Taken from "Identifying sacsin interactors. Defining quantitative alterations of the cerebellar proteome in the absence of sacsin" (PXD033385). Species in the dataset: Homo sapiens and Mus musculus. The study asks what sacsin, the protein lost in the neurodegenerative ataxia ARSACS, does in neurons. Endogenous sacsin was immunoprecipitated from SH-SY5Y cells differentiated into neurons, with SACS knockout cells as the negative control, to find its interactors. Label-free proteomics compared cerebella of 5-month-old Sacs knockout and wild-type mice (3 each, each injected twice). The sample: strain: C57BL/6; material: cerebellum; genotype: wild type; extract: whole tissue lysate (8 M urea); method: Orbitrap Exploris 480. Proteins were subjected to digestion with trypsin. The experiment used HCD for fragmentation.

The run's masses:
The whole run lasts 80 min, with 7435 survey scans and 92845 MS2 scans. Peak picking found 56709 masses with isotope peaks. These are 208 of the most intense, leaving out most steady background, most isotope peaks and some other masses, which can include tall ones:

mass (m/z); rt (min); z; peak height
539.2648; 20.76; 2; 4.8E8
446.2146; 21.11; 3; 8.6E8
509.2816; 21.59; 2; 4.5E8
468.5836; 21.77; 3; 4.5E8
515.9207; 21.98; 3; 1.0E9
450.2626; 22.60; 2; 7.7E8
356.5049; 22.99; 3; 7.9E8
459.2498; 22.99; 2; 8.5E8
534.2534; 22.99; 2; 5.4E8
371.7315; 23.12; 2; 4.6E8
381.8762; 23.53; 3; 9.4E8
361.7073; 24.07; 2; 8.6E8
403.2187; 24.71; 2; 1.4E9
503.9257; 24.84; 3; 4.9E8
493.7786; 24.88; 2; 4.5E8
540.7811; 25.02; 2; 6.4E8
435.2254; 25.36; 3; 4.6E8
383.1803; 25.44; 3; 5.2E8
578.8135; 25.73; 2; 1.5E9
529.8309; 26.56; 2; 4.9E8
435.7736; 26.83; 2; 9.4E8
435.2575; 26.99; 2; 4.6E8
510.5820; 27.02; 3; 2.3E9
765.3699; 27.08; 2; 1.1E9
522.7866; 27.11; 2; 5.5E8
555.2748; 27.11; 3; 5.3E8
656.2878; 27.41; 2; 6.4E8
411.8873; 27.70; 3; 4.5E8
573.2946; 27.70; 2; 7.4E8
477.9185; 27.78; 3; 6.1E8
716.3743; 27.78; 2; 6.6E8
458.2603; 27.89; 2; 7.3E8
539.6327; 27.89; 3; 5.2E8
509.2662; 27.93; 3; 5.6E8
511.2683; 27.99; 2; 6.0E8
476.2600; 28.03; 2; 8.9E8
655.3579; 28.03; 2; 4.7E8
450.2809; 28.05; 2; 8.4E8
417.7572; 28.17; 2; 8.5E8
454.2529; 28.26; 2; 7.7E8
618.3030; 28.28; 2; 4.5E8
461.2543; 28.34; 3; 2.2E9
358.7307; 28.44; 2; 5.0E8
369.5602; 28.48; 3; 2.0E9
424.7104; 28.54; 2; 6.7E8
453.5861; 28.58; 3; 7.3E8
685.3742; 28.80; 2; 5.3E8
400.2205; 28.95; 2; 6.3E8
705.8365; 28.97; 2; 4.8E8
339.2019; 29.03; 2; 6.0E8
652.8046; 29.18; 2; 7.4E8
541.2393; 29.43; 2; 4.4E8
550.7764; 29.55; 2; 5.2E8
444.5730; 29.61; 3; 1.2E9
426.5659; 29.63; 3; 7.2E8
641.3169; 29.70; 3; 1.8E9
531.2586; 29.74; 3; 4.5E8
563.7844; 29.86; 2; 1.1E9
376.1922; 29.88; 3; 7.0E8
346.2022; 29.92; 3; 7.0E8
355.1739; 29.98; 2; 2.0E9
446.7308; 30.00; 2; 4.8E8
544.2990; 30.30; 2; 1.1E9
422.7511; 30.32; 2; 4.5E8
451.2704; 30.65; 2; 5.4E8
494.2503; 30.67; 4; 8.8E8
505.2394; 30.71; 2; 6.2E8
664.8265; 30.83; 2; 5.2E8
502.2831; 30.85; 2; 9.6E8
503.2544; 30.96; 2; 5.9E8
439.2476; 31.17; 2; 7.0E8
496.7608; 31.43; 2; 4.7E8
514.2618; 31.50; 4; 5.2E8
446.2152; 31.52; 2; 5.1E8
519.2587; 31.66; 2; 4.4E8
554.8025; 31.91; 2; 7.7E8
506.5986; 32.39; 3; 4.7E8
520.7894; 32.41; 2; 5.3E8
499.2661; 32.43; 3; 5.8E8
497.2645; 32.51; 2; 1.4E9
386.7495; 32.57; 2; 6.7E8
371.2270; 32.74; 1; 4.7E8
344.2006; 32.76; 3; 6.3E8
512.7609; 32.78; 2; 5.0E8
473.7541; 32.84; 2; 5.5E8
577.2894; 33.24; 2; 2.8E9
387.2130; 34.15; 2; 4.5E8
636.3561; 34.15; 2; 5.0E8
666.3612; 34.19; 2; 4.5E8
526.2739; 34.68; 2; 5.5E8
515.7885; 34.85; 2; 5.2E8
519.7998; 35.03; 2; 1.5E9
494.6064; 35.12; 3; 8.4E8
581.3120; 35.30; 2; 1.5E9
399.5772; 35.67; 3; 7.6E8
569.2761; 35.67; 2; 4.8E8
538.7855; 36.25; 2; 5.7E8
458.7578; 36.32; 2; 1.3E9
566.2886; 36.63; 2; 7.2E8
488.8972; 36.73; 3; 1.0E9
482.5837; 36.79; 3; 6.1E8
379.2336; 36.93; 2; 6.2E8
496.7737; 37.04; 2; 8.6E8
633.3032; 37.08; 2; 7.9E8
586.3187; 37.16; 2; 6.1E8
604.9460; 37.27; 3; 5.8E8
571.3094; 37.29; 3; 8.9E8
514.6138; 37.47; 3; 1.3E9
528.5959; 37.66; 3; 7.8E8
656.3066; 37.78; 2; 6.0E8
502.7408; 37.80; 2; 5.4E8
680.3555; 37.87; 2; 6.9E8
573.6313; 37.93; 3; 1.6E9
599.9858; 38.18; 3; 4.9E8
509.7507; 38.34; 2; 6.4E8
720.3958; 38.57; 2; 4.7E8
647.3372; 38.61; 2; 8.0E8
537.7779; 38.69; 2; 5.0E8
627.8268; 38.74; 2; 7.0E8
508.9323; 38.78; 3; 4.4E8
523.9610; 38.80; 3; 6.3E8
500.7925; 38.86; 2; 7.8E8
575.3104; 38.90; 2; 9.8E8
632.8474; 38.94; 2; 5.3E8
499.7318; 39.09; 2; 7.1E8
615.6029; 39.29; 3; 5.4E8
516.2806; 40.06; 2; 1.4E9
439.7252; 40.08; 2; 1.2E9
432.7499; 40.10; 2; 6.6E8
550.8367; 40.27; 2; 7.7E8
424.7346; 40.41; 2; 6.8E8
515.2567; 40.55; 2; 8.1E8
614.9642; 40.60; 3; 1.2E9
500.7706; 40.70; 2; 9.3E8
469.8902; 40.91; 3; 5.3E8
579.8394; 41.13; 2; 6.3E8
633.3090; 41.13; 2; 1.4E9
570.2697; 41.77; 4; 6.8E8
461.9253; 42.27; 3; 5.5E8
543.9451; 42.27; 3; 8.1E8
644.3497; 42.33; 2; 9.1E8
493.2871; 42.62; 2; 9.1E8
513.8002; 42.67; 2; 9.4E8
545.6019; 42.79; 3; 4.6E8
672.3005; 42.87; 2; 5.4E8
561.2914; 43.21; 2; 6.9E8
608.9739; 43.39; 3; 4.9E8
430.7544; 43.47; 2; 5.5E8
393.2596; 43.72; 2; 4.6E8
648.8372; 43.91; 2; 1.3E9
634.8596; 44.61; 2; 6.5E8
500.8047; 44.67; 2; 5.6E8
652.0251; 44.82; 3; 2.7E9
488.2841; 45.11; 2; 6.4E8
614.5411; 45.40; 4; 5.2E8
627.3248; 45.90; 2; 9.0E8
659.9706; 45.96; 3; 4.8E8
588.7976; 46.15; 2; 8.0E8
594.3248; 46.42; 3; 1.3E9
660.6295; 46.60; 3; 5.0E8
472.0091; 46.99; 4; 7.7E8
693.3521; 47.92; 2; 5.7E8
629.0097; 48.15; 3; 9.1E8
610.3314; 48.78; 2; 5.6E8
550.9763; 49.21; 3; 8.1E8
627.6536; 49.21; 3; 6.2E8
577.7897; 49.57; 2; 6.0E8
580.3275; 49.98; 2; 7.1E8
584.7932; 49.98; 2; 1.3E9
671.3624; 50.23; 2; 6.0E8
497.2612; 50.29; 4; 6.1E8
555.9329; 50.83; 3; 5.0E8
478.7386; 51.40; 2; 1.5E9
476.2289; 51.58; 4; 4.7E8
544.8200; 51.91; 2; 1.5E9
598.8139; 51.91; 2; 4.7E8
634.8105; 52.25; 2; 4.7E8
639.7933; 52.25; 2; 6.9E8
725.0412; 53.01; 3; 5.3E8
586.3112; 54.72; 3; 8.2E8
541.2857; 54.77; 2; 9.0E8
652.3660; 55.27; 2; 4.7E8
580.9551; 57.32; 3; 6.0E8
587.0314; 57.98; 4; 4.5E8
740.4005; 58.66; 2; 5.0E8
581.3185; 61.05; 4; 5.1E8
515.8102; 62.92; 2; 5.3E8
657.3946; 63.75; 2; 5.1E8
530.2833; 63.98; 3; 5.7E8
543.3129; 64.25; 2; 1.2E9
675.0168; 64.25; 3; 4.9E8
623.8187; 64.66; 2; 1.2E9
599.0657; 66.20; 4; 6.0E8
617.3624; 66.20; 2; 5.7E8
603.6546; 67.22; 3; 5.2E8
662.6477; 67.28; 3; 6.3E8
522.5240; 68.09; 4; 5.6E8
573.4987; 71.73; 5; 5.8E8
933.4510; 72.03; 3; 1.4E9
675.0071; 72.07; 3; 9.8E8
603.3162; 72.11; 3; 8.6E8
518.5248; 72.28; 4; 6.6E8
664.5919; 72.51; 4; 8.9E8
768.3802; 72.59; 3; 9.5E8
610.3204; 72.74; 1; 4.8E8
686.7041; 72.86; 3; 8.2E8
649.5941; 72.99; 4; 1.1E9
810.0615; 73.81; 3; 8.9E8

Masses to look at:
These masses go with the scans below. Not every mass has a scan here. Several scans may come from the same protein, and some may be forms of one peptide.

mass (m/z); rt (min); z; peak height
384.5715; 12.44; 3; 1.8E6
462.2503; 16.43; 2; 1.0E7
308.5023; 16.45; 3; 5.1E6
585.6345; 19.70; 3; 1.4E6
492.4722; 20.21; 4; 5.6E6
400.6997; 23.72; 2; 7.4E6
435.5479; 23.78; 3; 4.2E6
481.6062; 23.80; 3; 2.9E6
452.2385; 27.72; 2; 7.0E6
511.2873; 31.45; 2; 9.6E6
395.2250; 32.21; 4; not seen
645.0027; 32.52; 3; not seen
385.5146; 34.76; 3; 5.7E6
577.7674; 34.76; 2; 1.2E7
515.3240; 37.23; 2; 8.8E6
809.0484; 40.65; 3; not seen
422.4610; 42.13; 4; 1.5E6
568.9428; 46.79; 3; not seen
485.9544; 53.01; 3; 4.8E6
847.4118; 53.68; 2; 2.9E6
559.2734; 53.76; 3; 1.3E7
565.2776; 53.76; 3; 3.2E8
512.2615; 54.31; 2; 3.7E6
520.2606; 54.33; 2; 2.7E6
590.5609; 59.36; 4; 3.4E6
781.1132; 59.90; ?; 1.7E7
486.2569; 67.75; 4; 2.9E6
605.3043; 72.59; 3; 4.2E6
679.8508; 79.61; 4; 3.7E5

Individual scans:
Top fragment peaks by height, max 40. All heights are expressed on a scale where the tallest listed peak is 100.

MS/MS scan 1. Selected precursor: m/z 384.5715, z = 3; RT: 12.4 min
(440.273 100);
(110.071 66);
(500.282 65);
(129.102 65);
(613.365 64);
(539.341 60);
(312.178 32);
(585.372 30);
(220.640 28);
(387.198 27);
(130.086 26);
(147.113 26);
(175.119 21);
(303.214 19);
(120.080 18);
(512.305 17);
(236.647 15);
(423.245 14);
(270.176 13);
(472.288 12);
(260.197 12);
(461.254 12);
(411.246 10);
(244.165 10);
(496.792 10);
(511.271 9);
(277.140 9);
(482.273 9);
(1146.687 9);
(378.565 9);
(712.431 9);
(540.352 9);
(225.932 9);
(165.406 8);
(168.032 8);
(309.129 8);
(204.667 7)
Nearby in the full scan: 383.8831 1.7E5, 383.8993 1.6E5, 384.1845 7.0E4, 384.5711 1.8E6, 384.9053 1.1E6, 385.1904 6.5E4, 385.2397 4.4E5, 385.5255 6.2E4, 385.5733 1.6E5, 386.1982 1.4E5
Top hit: ERTLLVHRK (0.99)
Protein: RNA-splicing ligase RtcB homolog (Rtcb, Q99LF4)
Peaks accounted for: y3 at 440.273; H immonium at 110.071; b4 at 500.282; y1-H2O at 129.102; b5 at 613.365; y4 at 539.341; a5 at 585.372; y3++ at 220.640; b3 at 387.198; y1-NH3 at 130.086; y1 at 147.113; y2 at 303.214; y3-NH3 at 423.245; y4++ at 270.176; a4 at 472.288; b4-H2O at 482.273; precursor-H2O+++ at 378.565; b6 at 712.431

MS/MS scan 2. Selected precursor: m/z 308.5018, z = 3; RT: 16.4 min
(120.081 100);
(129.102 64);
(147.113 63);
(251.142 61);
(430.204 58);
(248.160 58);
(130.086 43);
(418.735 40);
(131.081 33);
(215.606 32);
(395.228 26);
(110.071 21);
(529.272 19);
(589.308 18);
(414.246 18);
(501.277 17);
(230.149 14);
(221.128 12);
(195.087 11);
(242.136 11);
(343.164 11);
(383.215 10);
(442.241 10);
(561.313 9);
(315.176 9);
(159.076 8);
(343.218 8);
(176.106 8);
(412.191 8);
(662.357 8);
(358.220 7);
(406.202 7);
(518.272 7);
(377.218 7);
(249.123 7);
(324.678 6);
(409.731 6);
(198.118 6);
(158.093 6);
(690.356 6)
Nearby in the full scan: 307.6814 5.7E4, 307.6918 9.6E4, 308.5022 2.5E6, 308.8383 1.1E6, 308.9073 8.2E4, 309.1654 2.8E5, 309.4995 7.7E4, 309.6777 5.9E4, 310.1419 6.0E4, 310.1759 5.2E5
Top hit: SARDVFTK (0.99)
Protein: Non-selective voltage-gated ion channel VDAC1 (Vdac1, Q60932)
Peaks accounted for: F immonium at 120.081; y1-H2O at 129.102; y1 at 147.113; b4 at 430.204; y2 at 248.160; y1-NH3 at 130.086; y7++ at 418.735; a2 at 131.081; b4++ at 215.606; y3 at 395.228; b5 at 529.272; a5 at 501.277; y2-H2O at 230.149; int(FT-CO) at 221.128; y6++ at 383.215; int(ARDV) at 442.241; b3 at 315.176; b2 at 159.076; b4-H2O at 412.191; int(RDVF) at 518.272; y3-H2O at 377.218; int(FT) at 249.123; y7-H2O++ at 409.731; y3++ at 198.118; b3++ at 158.093

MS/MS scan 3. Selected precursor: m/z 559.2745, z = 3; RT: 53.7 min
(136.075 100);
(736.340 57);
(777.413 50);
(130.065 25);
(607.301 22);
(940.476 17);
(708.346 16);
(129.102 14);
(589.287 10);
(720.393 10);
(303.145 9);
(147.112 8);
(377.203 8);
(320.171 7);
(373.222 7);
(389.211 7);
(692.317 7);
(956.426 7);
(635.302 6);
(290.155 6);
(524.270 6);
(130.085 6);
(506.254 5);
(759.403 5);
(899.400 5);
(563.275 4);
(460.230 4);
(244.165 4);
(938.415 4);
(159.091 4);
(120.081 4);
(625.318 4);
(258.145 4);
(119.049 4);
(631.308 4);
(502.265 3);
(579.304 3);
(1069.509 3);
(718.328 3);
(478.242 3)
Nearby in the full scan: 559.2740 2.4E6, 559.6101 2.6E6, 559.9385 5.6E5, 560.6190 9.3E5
Top hit: unassigned

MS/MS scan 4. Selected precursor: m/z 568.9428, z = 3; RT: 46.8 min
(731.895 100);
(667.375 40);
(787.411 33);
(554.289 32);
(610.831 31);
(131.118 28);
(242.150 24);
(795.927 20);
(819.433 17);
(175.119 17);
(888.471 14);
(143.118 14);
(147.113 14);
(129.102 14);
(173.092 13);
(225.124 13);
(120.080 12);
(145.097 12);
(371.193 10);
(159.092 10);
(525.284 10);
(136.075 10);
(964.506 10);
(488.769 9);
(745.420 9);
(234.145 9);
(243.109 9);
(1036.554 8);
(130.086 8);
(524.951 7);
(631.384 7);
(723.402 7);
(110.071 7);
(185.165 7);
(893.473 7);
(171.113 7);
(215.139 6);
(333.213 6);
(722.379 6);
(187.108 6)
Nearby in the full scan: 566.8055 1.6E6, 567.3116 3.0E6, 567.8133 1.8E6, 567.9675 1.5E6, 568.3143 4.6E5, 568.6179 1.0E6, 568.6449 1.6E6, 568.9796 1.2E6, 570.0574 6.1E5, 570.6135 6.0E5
Top hit: GITQGPDESPSAFLER picked at isotope +1 (0.55) or GITQ(deam)GPDESPSAFLER (0.10) or MPGDLSTDPEALFPSK (0.10)
Protein: Gag-Pol polyprotein (A0A240FAT1), if the peptide is right
Peaks accounted for, taking the likeliest candidate: b6 at 554.289; y7 at 819.433; y1 at 175.119; y8-H2O at 888.471; a2 at 143.118; F immonium at 120.080; b2 at 171.113; y6 at 722.379

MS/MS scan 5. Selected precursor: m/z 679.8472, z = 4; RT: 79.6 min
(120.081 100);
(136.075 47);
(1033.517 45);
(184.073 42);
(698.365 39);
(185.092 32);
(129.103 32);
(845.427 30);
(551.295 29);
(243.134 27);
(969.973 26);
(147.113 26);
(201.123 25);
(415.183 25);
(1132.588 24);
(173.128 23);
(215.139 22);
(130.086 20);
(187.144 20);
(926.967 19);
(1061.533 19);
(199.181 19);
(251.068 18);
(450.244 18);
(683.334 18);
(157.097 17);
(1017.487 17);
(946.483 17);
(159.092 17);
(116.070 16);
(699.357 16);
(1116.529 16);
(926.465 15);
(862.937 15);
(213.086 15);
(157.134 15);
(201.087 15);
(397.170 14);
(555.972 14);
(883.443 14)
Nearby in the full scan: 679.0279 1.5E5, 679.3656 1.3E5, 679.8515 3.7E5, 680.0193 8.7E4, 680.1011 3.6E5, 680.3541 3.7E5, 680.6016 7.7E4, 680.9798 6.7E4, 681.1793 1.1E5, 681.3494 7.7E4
Top hit: (ac)-AAETLTELEAAIETVVSTFFTFAGR (0.90)
Protein: Protein S100-A13 (S100a13, P97352)
Peaks accounted for: F immonium at 120.081; y9 at 1033.517; y6 at 698.365; b2 at 185.092; y7 at 845.427; y5 at 551.295; b4 at 415.183; y10 at 1132.588; y4 at 450.244; a2 at 157.097; y8 at 946.483; b4-H2O at 397.170

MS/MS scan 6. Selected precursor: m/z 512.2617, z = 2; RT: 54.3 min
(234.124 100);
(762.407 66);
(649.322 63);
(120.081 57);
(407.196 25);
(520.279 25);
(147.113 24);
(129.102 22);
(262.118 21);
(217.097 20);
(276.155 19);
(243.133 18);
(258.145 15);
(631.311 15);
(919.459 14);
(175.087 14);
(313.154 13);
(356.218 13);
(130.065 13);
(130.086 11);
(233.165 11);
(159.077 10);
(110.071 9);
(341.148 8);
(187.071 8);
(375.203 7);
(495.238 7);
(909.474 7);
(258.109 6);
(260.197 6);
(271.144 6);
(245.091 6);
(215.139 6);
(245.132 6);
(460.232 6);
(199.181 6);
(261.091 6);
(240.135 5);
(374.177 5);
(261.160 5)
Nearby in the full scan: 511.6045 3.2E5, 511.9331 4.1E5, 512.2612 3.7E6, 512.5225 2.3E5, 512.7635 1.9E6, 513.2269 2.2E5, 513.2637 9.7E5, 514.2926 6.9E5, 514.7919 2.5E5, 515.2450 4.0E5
Top hit: NFIELMEK (0.99)
Protein: Voltage-dependent calcium channel subunit alpha-2/delta-2 (Cacna2d2, Q6PHS9)
Peaks accounted for: a2 at 234.124; y6 at 762.407; y5 at 649.322; F immonium at 120.081; y3 at 407.196; y4 at 520.279; y1 at 147.113; y1-H2O at 129.102; b2 at 262.118; y2 at 276.155; int(IE) at 243.133; y2-H2O at 258.145; y5-H2O at 631.311; int(IEL) at 356.218; y1-NH3 at 130.086; int(FI-CO) at 233.165; b3 at 375.203; y7 at 909.474; b2-NH3 at 245.091; int(IE-CO) at 215.139; int(LM) at 245.132; int(ME) at 261.091; int(ELM) at 374.177; int(FI) at 261.160

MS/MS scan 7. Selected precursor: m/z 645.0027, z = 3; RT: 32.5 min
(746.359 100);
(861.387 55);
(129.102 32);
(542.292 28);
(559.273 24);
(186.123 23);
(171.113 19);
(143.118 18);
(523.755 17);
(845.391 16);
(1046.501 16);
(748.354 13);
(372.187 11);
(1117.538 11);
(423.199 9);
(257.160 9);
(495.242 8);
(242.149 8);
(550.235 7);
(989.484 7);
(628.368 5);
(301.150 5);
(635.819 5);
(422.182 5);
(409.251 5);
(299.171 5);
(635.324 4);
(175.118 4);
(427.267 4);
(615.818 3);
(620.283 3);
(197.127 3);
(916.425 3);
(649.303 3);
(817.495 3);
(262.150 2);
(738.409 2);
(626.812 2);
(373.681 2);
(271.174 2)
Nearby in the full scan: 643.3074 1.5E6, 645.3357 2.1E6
Top hit: LPKPPAAAAAEAPGAGAGMER (0.90)
Protein: Regulating synaptic membrane exocytosis protein 4 (Rims4, Q3UYK4)
Peaks accounted for: y9 at 845.391; y8 at 748.354; y9++ at 423.199; y12-NH3++ at 550.235; b9++ at 409.251; y1 at 175.118; y6 at 620.283; y10 at 916.425; b9 at 817.495

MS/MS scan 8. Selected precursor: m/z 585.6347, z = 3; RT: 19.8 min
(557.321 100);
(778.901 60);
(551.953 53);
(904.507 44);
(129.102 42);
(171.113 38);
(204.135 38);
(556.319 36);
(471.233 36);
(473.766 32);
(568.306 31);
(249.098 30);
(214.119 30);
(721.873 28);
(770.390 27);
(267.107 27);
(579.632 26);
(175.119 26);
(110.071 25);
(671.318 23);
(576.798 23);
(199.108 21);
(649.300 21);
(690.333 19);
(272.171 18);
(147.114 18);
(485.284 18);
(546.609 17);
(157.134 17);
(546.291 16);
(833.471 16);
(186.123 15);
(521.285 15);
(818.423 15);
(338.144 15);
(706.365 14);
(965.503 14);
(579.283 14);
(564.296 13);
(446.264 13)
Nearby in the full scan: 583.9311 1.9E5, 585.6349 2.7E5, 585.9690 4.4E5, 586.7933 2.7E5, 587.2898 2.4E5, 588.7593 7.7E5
Top hit: TPNGPNIDKKEDLEGK (0.99)
Protein: Heat shock protein 105 kDa (Hsph1, Q61699)
Peaks accounted for: y14++ at 778.901; y15+++ at 551.953; y1-H2O at 129.102; a2 at 171.113; y2 at 204.135; y8++ at 473.766; int(PNIDK) at 568.306; y13++ at 721.873; y14-NH3++ at 770.390; precursor-H2O+++ at 579.632; b2 at 199.108; y6 at 690.333; y1 at 147.114; y2-H2O at 186.123; y7 at 818.423; y4 at 446.264

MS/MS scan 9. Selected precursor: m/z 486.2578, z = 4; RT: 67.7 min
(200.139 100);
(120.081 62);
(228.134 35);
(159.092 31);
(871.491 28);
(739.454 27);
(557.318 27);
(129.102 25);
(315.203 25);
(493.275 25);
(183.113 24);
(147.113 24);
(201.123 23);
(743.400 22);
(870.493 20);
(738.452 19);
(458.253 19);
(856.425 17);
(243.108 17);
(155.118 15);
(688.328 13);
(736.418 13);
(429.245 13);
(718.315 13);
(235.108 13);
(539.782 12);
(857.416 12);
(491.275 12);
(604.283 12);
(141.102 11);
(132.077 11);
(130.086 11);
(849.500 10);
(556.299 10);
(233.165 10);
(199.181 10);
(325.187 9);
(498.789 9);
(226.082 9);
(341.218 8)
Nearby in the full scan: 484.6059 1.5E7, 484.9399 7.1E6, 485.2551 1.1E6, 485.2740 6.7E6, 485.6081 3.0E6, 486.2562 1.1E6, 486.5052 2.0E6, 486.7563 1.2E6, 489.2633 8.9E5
Top hit: GRFQDNLDFIQWFKK (0.90)
Protein: Microtubule-associated protein RP/EB family member 2 (Mapre2, Q8R001)
Peaks accounted for: F immonium at 120.081; W immonium at 159.092; y1-H2O at 129.102; y1 at 147.113; y13-NH3++ at 856.425; y5 at 736.418; b6 at 718.315; b5 at 604.283; y1-NH3 at 130.086; y6 at 849.500; y8++ at 556.299; y7++ at 498.789

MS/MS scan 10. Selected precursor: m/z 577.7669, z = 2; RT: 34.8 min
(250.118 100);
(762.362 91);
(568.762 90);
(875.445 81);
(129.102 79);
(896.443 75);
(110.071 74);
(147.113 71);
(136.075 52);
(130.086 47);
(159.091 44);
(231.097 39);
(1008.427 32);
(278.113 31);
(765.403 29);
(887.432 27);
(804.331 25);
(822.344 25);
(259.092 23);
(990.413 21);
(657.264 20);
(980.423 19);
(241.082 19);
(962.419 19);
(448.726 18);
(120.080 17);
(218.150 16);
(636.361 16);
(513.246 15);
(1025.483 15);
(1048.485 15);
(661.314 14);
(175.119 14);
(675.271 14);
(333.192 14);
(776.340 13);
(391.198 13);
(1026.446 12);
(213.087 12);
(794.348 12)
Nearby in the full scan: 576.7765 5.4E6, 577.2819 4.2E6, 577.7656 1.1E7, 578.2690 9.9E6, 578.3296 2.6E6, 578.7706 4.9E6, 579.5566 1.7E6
Top hit: EEMERFWK (0.99)
Protein: Succinate dehydrogenase cytochrome b560 subunit, mitochondrial (Sdhc, Q9CZB0)
Peaks accounted for: precursor-H2O++ at 568.762; y1-H2O at 129.102; y6 at 896.443; y1 at 147.113; y1-NH3 at 130.086; W immonium at 159.091; a2 at 231.097; b7 at 1008.427; y5 at 765.403; b6-H2O at 804.331; b6 at 822.344; b2 at 259.092; b7-H2O at 990.413; b5-H2O at 657.264; a7 at 980.423; b2-H2O at 241.082; y6++ at 448.726; F immonium at 120.080; y4 at 636.361; y7++ at 513.246; y7 at 1025.483; b5 at 675.271; y2 at 333.192; a6 at 794.348

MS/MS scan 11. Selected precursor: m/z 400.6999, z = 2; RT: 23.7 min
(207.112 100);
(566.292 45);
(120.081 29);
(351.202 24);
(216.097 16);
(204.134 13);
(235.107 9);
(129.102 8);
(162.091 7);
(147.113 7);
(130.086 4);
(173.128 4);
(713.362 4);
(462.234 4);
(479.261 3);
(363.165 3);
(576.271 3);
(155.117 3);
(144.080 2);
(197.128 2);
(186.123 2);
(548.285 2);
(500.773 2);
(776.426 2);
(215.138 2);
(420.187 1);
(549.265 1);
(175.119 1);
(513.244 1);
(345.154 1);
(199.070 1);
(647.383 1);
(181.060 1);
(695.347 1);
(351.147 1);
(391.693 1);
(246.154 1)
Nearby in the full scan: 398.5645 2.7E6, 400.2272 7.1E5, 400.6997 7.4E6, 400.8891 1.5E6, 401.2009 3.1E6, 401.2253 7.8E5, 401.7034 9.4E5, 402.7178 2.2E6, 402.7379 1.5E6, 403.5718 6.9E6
Top hit: SFSQFGK (0.99)
Protein: Heterogeneous nuclear ribonucleoprotein Q (Syncrip, Q7TMK9)
Peaks accounted for: a2 at 207.112; y5 at 566.292; F immonium at 120.081; y3 at 351.202; int(SQ) at 216.097; y2 at 204.134; b2 at 235.107; y1-H2O at 129.102; y1 at 147.113; y1-NH3 at 130.086; y6 at 713.362; y4-NH3 at 462.234; y4 at 479.261; int(FSQ) at 363.165; y2-H2O at 186.123; y5-H2O at 548.285; int(SQFG) at 420.187; y5-NH3 at 549.265; int(FSQ-H2O) at 345.154; y6-H2O at 695.347; precursor-H2O++ at 391.693

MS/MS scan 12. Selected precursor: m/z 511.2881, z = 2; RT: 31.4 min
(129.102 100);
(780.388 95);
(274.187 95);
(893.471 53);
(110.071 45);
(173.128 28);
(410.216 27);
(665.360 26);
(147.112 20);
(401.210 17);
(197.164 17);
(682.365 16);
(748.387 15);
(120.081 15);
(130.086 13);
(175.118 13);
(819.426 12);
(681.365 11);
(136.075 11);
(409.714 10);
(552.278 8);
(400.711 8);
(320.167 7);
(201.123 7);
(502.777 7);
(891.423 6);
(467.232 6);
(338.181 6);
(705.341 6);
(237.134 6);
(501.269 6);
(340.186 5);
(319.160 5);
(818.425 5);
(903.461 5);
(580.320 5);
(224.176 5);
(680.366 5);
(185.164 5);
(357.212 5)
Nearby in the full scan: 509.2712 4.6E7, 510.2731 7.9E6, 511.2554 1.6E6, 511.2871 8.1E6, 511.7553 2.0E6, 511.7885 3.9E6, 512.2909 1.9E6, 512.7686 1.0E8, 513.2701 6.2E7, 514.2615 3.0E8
Top hit: KIDLYDVR (0.99)
Protein: Voltage-dependent calcium channel subunit alpha-2/delta-2 (Cacna2d2, Q6PHS9) (or a close relative)
Peaks accounted for: y6 at 780.388; y2 at 274.187; y7 at 893.471; y5 at 665.360; b6 at 748.387; y1 at 175.118; Y immonium at 136.075; y4 at 552.278; precursor-NH3++ at 502.777; b3-NH3 at 340.186; b2-H2O at 224.176; b3 at 357.212

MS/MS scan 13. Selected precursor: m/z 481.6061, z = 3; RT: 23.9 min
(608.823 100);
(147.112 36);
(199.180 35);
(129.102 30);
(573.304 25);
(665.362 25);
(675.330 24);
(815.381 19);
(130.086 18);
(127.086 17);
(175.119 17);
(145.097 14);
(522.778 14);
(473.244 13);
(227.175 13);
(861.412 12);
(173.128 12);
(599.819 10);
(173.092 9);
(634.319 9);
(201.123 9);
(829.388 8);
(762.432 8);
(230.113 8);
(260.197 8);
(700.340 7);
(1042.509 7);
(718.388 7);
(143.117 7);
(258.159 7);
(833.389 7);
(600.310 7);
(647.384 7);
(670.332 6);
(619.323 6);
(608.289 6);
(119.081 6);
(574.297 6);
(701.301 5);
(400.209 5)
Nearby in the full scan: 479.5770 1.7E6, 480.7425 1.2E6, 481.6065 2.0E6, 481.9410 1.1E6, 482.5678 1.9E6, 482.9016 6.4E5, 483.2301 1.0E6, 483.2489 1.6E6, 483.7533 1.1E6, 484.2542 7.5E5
Top hit: LLATVVSGQRQDR (0.99)
Protein: Gag-Pol polyprotein (A0A240FAT1)
Peaks accounted for: y11++ at 608.823; a2 at 199.180; y10++ at 573.304; y12++ at 665.362; y1 at 175.119; int(AT-CO) at 145.097; y9++ at 522.778; y8++ at 473.244; b2 at 227.175; int(TV-CO) at 173.128; y11-H2O++ at 599.819; int(AT) at 173.092; int(TV) at 201.123; y7-NH3 at 829.388; y11-NH3++ at 600.310; y4 at 574.297

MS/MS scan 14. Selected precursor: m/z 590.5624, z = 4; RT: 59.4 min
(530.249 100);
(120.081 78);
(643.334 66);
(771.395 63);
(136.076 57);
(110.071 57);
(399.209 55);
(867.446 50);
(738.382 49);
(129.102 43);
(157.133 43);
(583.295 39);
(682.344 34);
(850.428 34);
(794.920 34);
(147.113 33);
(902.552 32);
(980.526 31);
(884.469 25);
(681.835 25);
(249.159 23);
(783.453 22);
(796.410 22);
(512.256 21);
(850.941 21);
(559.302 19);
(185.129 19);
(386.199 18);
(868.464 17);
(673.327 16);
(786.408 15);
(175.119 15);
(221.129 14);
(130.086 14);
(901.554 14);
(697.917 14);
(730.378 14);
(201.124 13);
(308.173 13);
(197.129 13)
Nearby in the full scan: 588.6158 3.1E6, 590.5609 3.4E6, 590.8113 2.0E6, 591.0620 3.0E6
Top hit: NRQMLQLLMNHLANVANNHK (0.99)
Protein: Rho GTPase-activating protein 26 (Arhgap26, Q6ZQ82)
Peaks accounted for: b4 at 530.249; b5 at 643.334; b6 at 771.395; H immonium at 110.071; b3 at 399.209; y8 at 867.446; y13++ at 738.382; y1-H2O at 129.102; int(LA-CO) at 157.133; y5 at 583.295; y8-NH3 at 850.428; y14++ at 794.920; y1 at 147.113; y9 at 980.526; b7 at 884.469; y12++ at 681.835; y7 at 796.410; y4 at 512.256; y10++ at 559.302; int(LA) at 185.129; b6++ at 386.199; y12-NH3++ at 673.327; y14-NH3++ at 786.408; y1-NH3 at 130.086

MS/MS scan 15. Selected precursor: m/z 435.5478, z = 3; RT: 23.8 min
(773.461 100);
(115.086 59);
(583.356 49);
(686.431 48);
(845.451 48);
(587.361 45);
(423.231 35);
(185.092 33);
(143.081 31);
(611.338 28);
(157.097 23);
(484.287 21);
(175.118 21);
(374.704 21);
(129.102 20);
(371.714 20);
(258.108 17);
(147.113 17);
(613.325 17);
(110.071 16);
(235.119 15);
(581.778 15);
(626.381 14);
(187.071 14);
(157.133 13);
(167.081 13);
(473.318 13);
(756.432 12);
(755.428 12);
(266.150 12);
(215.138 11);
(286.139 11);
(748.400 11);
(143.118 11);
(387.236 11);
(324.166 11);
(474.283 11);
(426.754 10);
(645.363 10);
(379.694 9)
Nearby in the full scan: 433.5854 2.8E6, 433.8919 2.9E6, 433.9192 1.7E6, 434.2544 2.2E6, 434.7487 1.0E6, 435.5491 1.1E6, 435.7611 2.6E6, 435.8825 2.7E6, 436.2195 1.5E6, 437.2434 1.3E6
Top hit: AADAMPHHWIR (0.99)
Protein: Diacylglycerol kinase epsilon (Dgke, Q9R1C6)
Peaks accounted for: a2 at 115.086; y6 at 845.451; y6++ at 423.231; b2 at 143.081; y4 at 611.338; y1 at 175.118; y5++ at 374.704; b3 at 258.108; H immonium at 110.071; y9++ at 581.778; y5 at 748.400; y3 at 474.283

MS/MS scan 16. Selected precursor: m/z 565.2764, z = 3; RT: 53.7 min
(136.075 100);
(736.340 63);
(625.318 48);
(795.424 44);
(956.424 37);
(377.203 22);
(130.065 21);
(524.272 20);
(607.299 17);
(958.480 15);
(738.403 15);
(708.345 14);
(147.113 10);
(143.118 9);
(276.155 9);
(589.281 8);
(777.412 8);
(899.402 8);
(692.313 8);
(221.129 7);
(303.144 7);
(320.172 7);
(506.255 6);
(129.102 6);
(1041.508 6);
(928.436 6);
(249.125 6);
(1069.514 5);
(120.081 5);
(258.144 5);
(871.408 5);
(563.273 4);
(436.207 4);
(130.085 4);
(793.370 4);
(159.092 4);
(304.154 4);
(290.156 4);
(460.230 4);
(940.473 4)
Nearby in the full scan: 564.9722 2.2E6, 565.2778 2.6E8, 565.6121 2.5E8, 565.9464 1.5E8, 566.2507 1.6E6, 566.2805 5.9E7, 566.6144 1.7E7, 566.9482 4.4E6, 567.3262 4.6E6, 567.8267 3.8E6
Top hit: YRWTEYGLTFTEK (0.99)
Protein: Non-selective voltage-gated ion channel VDAC1 (Vdac1, Q60932)
Peaks accounted for: Y immonium at 136.075; b5 at 736.340; y5 at 625.318; y7 at 795.424; b7 at 956.424; y3 at 377.203; y4 at 524.272; b4 at 607.299; y8 at 958.480; y6 at 738.403; a5 at 708.345; y1 at 147.113; y2 at 276.155; y7-H2O at 777.412; b6 at 899.402; int(TF-CO) at 221.129; b2-NH3 at 303.144; b2 at 320.172; b3 at 506.255; y1-H2O at 129.102; a8 at 1041.508; a7 at 928.436; int(TF) at 249.125; b8 at 1069.514; F immonium at 120.081; y2-H2O at 258.144; a6 at 871.408; y1-NH3 at 130.085; W immonium at 159.092; b4++ at 304.154; y8-H2O at 940.473

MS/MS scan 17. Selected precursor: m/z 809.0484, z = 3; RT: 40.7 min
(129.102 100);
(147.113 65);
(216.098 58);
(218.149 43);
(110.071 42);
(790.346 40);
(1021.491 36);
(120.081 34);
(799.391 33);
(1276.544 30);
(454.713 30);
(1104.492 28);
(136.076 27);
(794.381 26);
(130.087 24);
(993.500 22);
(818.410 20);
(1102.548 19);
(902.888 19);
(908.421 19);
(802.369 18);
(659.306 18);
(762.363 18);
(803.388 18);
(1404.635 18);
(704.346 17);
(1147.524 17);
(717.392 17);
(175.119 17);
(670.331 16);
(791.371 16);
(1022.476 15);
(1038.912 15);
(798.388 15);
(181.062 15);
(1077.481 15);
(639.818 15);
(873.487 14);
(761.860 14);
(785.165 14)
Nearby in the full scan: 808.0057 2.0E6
Top hit: AHRWQDNIKEEDIMYYDAK (0.99)
Protein: Voltage-dependent calcium channel subunit alpha-2/delta-2 (Cacna2d2, Q6PHS9)
Peaks accounted for: y1-H2O at 129.102; y1 at 147.113; y2 at 218.149; H immonium at 110.071; y6 at 790.346; b8 at 1021.491; y10 at 1276.544; b7++ at 454.713; b17++ at 1104.492; Y immonium at 136.076; b6 at 794.381; y1-NH3 at 130.087; a8 at 993.500; b13++ at 818.410; b7 at 908.421; y5 at 659.306; b12++ 13C at 762.363; y11 at 1404.635; b11++ at 704.346; b10++ at 639.818; b12++ at 761.860

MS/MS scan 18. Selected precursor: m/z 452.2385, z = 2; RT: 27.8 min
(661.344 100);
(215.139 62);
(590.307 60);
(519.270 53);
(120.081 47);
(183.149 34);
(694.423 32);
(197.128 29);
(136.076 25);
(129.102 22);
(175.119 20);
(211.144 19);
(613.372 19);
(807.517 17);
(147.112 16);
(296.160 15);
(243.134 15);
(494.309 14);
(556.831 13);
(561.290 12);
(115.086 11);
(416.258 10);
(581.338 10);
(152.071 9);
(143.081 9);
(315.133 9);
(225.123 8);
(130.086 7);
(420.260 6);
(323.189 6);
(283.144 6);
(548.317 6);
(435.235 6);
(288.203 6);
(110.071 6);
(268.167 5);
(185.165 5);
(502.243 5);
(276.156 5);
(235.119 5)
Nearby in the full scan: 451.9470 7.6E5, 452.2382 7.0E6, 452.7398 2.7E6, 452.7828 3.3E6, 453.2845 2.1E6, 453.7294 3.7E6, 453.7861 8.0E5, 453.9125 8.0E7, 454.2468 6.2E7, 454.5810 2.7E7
Top hit: ELAACQLR (0.98)
Protein: Kinesin-1 heavy chain (Kif5b, Q61768)
Peaks accounted for: y6 at 661.344; a2 at 215.139; y5 at 590.307; y4 at 519.270; y1 at 175.119; b3-H2O at 296.160; b2 at 243.134; int(AA-CO) at 115.086; y3 at 416.258; int(AA) at 143.081; b2-H2O at 225.123; y2 at 288.203; y4-NH3 at 502.243

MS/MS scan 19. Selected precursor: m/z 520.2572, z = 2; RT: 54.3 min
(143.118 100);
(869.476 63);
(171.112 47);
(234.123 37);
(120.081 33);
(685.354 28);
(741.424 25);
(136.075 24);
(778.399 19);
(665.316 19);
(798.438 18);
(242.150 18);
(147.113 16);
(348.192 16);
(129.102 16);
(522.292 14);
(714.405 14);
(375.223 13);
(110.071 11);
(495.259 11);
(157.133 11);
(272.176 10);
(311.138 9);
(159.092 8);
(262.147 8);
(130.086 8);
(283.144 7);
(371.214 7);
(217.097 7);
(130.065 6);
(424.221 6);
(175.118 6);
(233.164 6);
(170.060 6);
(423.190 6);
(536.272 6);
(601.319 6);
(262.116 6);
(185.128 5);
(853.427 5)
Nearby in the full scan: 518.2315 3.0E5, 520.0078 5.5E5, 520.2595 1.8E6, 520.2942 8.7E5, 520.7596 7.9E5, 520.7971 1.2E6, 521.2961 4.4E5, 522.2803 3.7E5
Compared with scan 6, this peptide measures about 15.99 Da heavier. The peaks in common include that scan's b2 and y1. Moved by the same mass: scan 6's y3 to 423.190, y4 to 536.272, y5 to 665.316, y6 to 778.399.
Top hit: NFIELM(ox)EK (0.99)
Protein: Voltage-dependent calcium channel subunit alpha-2/delta-2 (Cacna2d2, Q6PHS9)
Peaks accounted for: a2 at 234.123; F immonium at 120.081; y6 at 778.399; y5 at 665.316; y1 at 147.113; y1-H2O at 129.102; y6-CH4SO at 714.405; y1-NH3 at 130.086; y3 at 423.190; y4 at 536.272; y5-CH4SO at 601.319; b2 at 262.116
Probably mixed in: AVALYFIDK (2+), giving b2 at 171.112; b3 at 242.150; y3 at 375.223; y4 at 522.292; y5 at 685.354; y6 at 798.438; y7 at 869.476

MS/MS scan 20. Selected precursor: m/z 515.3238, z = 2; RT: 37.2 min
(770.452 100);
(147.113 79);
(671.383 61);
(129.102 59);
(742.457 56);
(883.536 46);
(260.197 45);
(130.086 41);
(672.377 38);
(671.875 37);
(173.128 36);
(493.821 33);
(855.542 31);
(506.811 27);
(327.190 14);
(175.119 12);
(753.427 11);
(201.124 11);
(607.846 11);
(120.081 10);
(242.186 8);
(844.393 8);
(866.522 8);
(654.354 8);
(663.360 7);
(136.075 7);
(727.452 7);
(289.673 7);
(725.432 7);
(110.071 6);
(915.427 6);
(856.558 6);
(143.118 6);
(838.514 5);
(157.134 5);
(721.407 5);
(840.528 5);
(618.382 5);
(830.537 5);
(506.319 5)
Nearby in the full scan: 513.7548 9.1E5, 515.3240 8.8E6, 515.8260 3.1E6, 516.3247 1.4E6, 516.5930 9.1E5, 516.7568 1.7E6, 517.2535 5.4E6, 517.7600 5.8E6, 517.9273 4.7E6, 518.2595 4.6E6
Top hit: (carb)-RLVTTGVLK (0.85)
Protein: Histone H1.0 (H1-0, P10922)
Peaks accounted for: b7 at 770.452; y1 at 147.113; b6 at 671.383; y1-H2O at 129.102; a7 at 742.457; b8 at 883.536; y2 at 260.197; y1-NH3 at 130.086; int(VT-CO) at 173.128; a8 at 855.542; precursor-NH3++ at 506.811; b6-H2O++ at 327.190; b7-NH3 at 753.427; int(VT) at 201.124; y2-H2O at 242.186; b6-NH3 at 654.354; y6 at 618.382; y8 at 830.537; precursor-H2O++ at 506.319

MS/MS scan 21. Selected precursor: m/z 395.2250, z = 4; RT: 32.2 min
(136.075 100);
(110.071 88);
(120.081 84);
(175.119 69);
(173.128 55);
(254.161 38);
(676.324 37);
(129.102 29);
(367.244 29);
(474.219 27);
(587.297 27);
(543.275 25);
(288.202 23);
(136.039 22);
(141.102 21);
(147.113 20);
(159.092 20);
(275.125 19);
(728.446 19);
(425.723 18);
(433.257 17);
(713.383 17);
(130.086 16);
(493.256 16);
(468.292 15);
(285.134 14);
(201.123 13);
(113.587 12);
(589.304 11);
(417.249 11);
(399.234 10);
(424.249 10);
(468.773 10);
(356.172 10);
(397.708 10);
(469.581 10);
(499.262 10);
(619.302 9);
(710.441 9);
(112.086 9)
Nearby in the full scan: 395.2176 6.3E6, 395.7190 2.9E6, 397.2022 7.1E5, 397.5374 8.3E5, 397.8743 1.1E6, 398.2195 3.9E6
Top hit: RPLTLFHAVPST(-h2o)EK (0.45) or RPLTLFHAVPS(-h2o)TEK (0.25) or RPLTLFHAVPSTE(-h2o)K (0.20)
Protein: Rho GTPase-activating protein 26 (Arhgap26, Q6ZQ82)
Peaks accounted for, taking the likeliest candidate: H immonium at 110.071; F immonium at 120.081; b3-H2O++ at 175.119; b2 at 254.161; y1-H2O at 129.102; b3 at 367.244; y5 at 543.275; y1 at 147.113; b6 at 728.446; y8++ at 425.723; b7++ at 433.257; y7 at 713.383; y1-NH3 at 130.086; b4 at 468.292; int(FH) at 285.134; b7-H2O++ at 424.249; b8++ at 468.773; int(FHA) at 356.172; y9++ at 499.262; R-NH3 immonium at 112.086

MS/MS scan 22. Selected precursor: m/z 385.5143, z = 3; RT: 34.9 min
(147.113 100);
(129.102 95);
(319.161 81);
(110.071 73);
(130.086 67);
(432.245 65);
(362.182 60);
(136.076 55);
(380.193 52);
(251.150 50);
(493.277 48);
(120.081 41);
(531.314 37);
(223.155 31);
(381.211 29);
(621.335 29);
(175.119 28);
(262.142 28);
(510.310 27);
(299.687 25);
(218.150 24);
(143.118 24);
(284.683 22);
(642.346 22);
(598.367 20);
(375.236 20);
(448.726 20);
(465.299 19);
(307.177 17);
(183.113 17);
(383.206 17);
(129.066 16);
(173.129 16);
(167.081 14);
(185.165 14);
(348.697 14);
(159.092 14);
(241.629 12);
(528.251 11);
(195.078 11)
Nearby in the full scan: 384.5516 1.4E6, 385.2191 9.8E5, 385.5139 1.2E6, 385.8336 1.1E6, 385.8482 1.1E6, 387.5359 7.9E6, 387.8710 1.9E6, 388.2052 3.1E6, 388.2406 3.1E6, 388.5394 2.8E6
Top hit: EEMERFWK (0.90)
Protein: Succinate dehydrogenase cytochrome b560 subunit, mitochondrial (Sdhc, Q9CZB0)
Peaks accounted for: y1 at 147.113; y1-H2O at 129.102; y1-NH3 at 130.086; F immonium at 120.081; y6++ at 448.726; y5++ at 383.206; W immonium at 159.092

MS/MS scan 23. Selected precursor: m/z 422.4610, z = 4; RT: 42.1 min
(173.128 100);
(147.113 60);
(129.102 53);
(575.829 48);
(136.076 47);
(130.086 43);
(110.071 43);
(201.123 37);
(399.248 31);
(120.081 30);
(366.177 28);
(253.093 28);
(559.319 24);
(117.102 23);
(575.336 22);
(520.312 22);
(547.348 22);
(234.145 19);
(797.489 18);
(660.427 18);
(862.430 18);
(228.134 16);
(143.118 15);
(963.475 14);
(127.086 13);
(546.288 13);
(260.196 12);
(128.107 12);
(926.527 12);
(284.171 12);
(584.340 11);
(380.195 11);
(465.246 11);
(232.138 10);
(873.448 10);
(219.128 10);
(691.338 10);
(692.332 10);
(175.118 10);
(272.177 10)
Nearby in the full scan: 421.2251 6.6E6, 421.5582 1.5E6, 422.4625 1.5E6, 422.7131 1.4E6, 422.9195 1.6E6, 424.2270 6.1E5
Top hit: DHLVNAYNHLFESK (0.90)
Protein: Peptidyl-prolyl cis-trans isomerase FKBP3 (Fkbp3, Q62446)
Peaks accounted for: y1 at 147.113; y1-H2O at 129.102; Y immonium at 136.076; y1-NH3 at 130.086; H immonium at 110.071; F immonium at 120.081; b3 at 366.177; b2 at 253.093; y2 at 234.145; b4 at 465.246
Probably mixed in: VQIEHISSLIK (3+), giving b2 at 228.134; y2 at 260.196; y5 at 547.348; y6 at 660.427; y7 at 797.489; y8 at 926.527

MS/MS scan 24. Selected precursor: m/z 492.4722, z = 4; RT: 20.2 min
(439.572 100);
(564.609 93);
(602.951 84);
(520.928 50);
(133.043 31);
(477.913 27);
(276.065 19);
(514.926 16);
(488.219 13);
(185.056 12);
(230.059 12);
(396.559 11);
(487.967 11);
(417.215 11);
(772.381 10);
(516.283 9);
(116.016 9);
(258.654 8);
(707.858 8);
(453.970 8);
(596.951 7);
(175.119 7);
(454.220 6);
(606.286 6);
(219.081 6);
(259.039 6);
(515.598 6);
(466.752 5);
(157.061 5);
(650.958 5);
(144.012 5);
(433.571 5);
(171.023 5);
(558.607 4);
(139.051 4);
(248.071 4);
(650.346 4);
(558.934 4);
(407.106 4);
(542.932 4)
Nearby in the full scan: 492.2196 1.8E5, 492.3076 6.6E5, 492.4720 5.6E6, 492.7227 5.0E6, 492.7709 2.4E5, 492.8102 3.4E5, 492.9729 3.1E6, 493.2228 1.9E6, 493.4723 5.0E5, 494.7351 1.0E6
Top hit: C(cam)DMEDERVVSTERGQR (0.99)
Protein: Ras-related protein Rab-3C (Rab3c, P62823)
Peaks accounted for: y11+++ at 439.572; y14+++ at 564.609; y15+++ at 602.951; y13+++ at 520.928; a1 at 133.043; y12+++ at 477.913; b2 at 276.065; precursor-NH3++++ at 488.219; y10+++ at 396.559; precursor-H2O++++ at 487.967; y7++ at 417.215; y13-NH3++ at 772.381; y9++ at 516.283; y4++ at 258.654; y12-NH3++ at 707.858; y1 at 175.119; y8++ at 466.752; a2 at 248.071; y11-NH3++ at 650.346; b3 at 407.106

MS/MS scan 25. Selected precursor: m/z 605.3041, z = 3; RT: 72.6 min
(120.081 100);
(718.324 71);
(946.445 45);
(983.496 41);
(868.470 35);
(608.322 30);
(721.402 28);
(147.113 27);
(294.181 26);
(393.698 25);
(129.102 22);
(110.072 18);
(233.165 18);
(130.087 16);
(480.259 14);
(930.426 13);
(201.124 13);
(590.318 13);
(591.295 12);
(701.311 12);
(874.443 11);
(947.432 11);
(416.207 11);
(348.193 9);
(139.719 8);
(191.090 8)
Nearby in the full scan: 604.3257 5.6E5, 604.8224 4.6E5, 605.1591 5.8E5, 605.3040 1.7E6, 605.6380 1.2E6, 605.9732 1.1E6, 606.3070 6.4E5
Against scan 9, the neutral mass is about 128.11 Da lighter. The peaks in common include scan 9's b6 and y1. Moved by the same mass: scan 9's y6 to 721.402 (y5 here).
Top hit: GRFQDNLDFIQWFK (0.99)
Protein: Microtubule-associated protein RP/EB family member 2 (Mapre2, Q8R001)
Peaks accounted for: F immonium at 120.081; b6 at 718.324; b8 at 946.445; y7 at 983.496; y6 at 868.470; y4 at 608.322; y5 at 721.402; y1 at 147.113; y2 at 294.181; y1-H2O at 129.102; y1-NH3 at 130.087; y3 at 480.259; y4-NH3 at 591.295; b7++ at 416.207

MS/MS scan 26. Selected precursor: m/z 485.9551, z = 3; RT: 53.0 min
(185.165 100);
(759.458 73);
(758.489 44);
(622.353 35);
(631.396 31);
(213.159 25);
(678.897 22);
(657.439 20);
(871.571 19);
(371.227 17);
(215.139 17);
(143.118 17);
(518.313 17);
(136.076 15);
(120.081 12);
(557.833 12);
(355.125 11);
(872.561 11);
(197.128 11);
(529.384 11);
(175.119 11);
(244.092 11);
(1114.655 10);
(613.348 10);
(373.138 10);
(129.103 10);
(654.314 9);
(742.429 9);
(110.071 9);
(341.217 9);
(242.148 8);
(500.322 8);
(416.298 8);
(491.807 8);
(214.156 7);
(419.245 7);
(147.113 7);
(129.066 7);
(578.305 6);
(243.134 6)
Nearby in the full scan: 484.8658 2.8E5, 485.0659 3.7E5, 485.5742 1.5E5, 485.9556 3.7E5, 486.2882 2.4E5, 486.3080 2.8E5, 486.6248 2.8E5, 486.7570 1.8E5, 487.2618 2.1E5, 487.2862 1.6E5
Top hit: VLEDQLTQILRK (0.99)
Protein: HECT domain E3 ubiquitin protein ligase 4 (Hectd4, E9Q2E4)
Peaks accounted for: a2 at 185.165; y6 at 758.489; y10++ at 622.353; b2 at 213.159; y11++ at 678.897; y5 at 657.439; y7 at 871.571; int(LT) at 215.139; y9++ at 557.833; int(EDQ-H2O) at 355.125; int(LT-H2O) at 197.128; y4 at 529.384; int(DQ) at 244.092; y9 at 1114.655; y10-H2O++ at 613.348; int(EDQ) at 373.138; y1-H2O at 129.103; int(QL) at 242.148; y8++ at 500.322; y3 at 416.298; y8-NH3++ at 491.807; int(QL-CO) at 214.156; y1 at 147.113; int(LE) at 243.134
Probably mixed in: VIQIVLMR (2+), giving y1 at 175.119; b3 at 341.217; y3 at 419.245; y4 at 518.313; y5 at 631.396; y6 at 759.458

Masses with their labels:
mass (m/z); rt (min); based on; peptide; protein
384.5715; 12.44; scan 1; ERTLLVHRK; Rtcb
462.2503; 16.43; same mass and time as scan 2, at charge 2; SARDVFTK; Vdac1
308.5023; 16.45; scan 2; SARDVFTK; Vdac1
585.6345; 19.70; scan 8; TPNGPNIDKKEDLEGK; Hsph1
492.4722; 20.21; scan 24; C(cam)DMEDERVVSTERGQR; Rab3c
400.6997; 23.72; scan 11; SFSQFGK; Syncrip
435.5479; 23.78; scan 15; AADAMPHHWIR; Dgke
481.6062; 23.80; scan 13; LLATVVSGQRQDR; Gag-Pol polyprotein (A0A240FAT1)
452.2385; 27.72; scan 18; ELAACQLR; Kif5b
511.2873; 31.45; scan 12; KIDLYDVR; Cacna2d2 (or a close relative)
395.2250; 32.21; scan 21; RPLTLFHAVPST(-h2o)EK (site uncertain); Arhgap26
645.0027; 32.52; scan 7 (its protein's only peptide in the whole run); LPKPPAAAAAEAPGAGAGMER; Rims4 (rests on one peptide)
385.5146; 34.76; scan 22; EEMERFWK; Sdhc
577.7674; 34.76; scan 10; EEMERFWK; Sdhc
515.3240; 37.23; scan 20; (carb)-RLVTTGVLK; H1-0
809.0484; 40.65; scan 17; AHRWQDNIKEEDIMYYDAK; Cacna2d2
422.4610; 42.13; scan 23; DHLVNAYNHLFESK; Fkbp3
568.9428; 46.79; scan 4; GITQGPDESPSAFLER picked at isotope +1 (uncertain); Gag-Pol polyprotein (A0A240FAT1), if the peptide is right
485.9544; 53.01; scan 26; VLEDQLTQILRK; Hectd4
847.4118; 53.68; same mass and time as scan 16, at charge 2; YRWTEYGLTFTEK; Vdac1
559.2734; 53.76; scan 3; not assigned; -
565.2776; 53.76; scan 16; YRWTEYGLTFTEK; Vdac1
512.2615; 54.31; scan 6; NFIELMEK; Cacna2d2
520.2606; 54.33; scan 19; NFIELM(ox)EK; Cacna2d2
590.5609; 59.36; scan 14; NRQMLQLLMNHLANVANNHK; Arhgap26
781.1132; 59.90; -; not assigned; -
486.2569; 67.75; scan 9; GRFQDNLDFIQWFKK; Mapre2
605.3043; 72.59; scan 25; GRFQDNLDFIQWFK; Mapre2
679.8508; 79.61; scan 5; (ac)-AAETLTELEAAIETVVSTFFTFAGR; S100a13

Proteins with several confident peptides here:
- Scans 2 and 16: 2 peptides of Non-selective voltage-gated ion channel VDAC1 (Vdac1, Q60932). These scans cover residues 26-33 and 75-87 of its 296 residues.
- Scans 6, 12, 17 and 19: 3 peptides of Voltage-dependent calcium channel subunit alpha-2/delta-2 (Cacna2d2, Q6PHS9). These scans cover residues 150-168, 273-280 and 710-717 of its 1154 residues. 1 of the peptides could also come from a close relative.
- Scans 9 and 25: 2 peptides of Microtubule-associated protein RP/EB family member 2 (Mapre2, Q8R001). These scans cover residues 141-155 of its 326 residues.
- Scans 14 and 21: 2 peptides of Rho GTPase-activating protein 26 (Arhgap26, Q6ZQ82). These scans cover residues 500-519 and 599-612 of its 814 residues.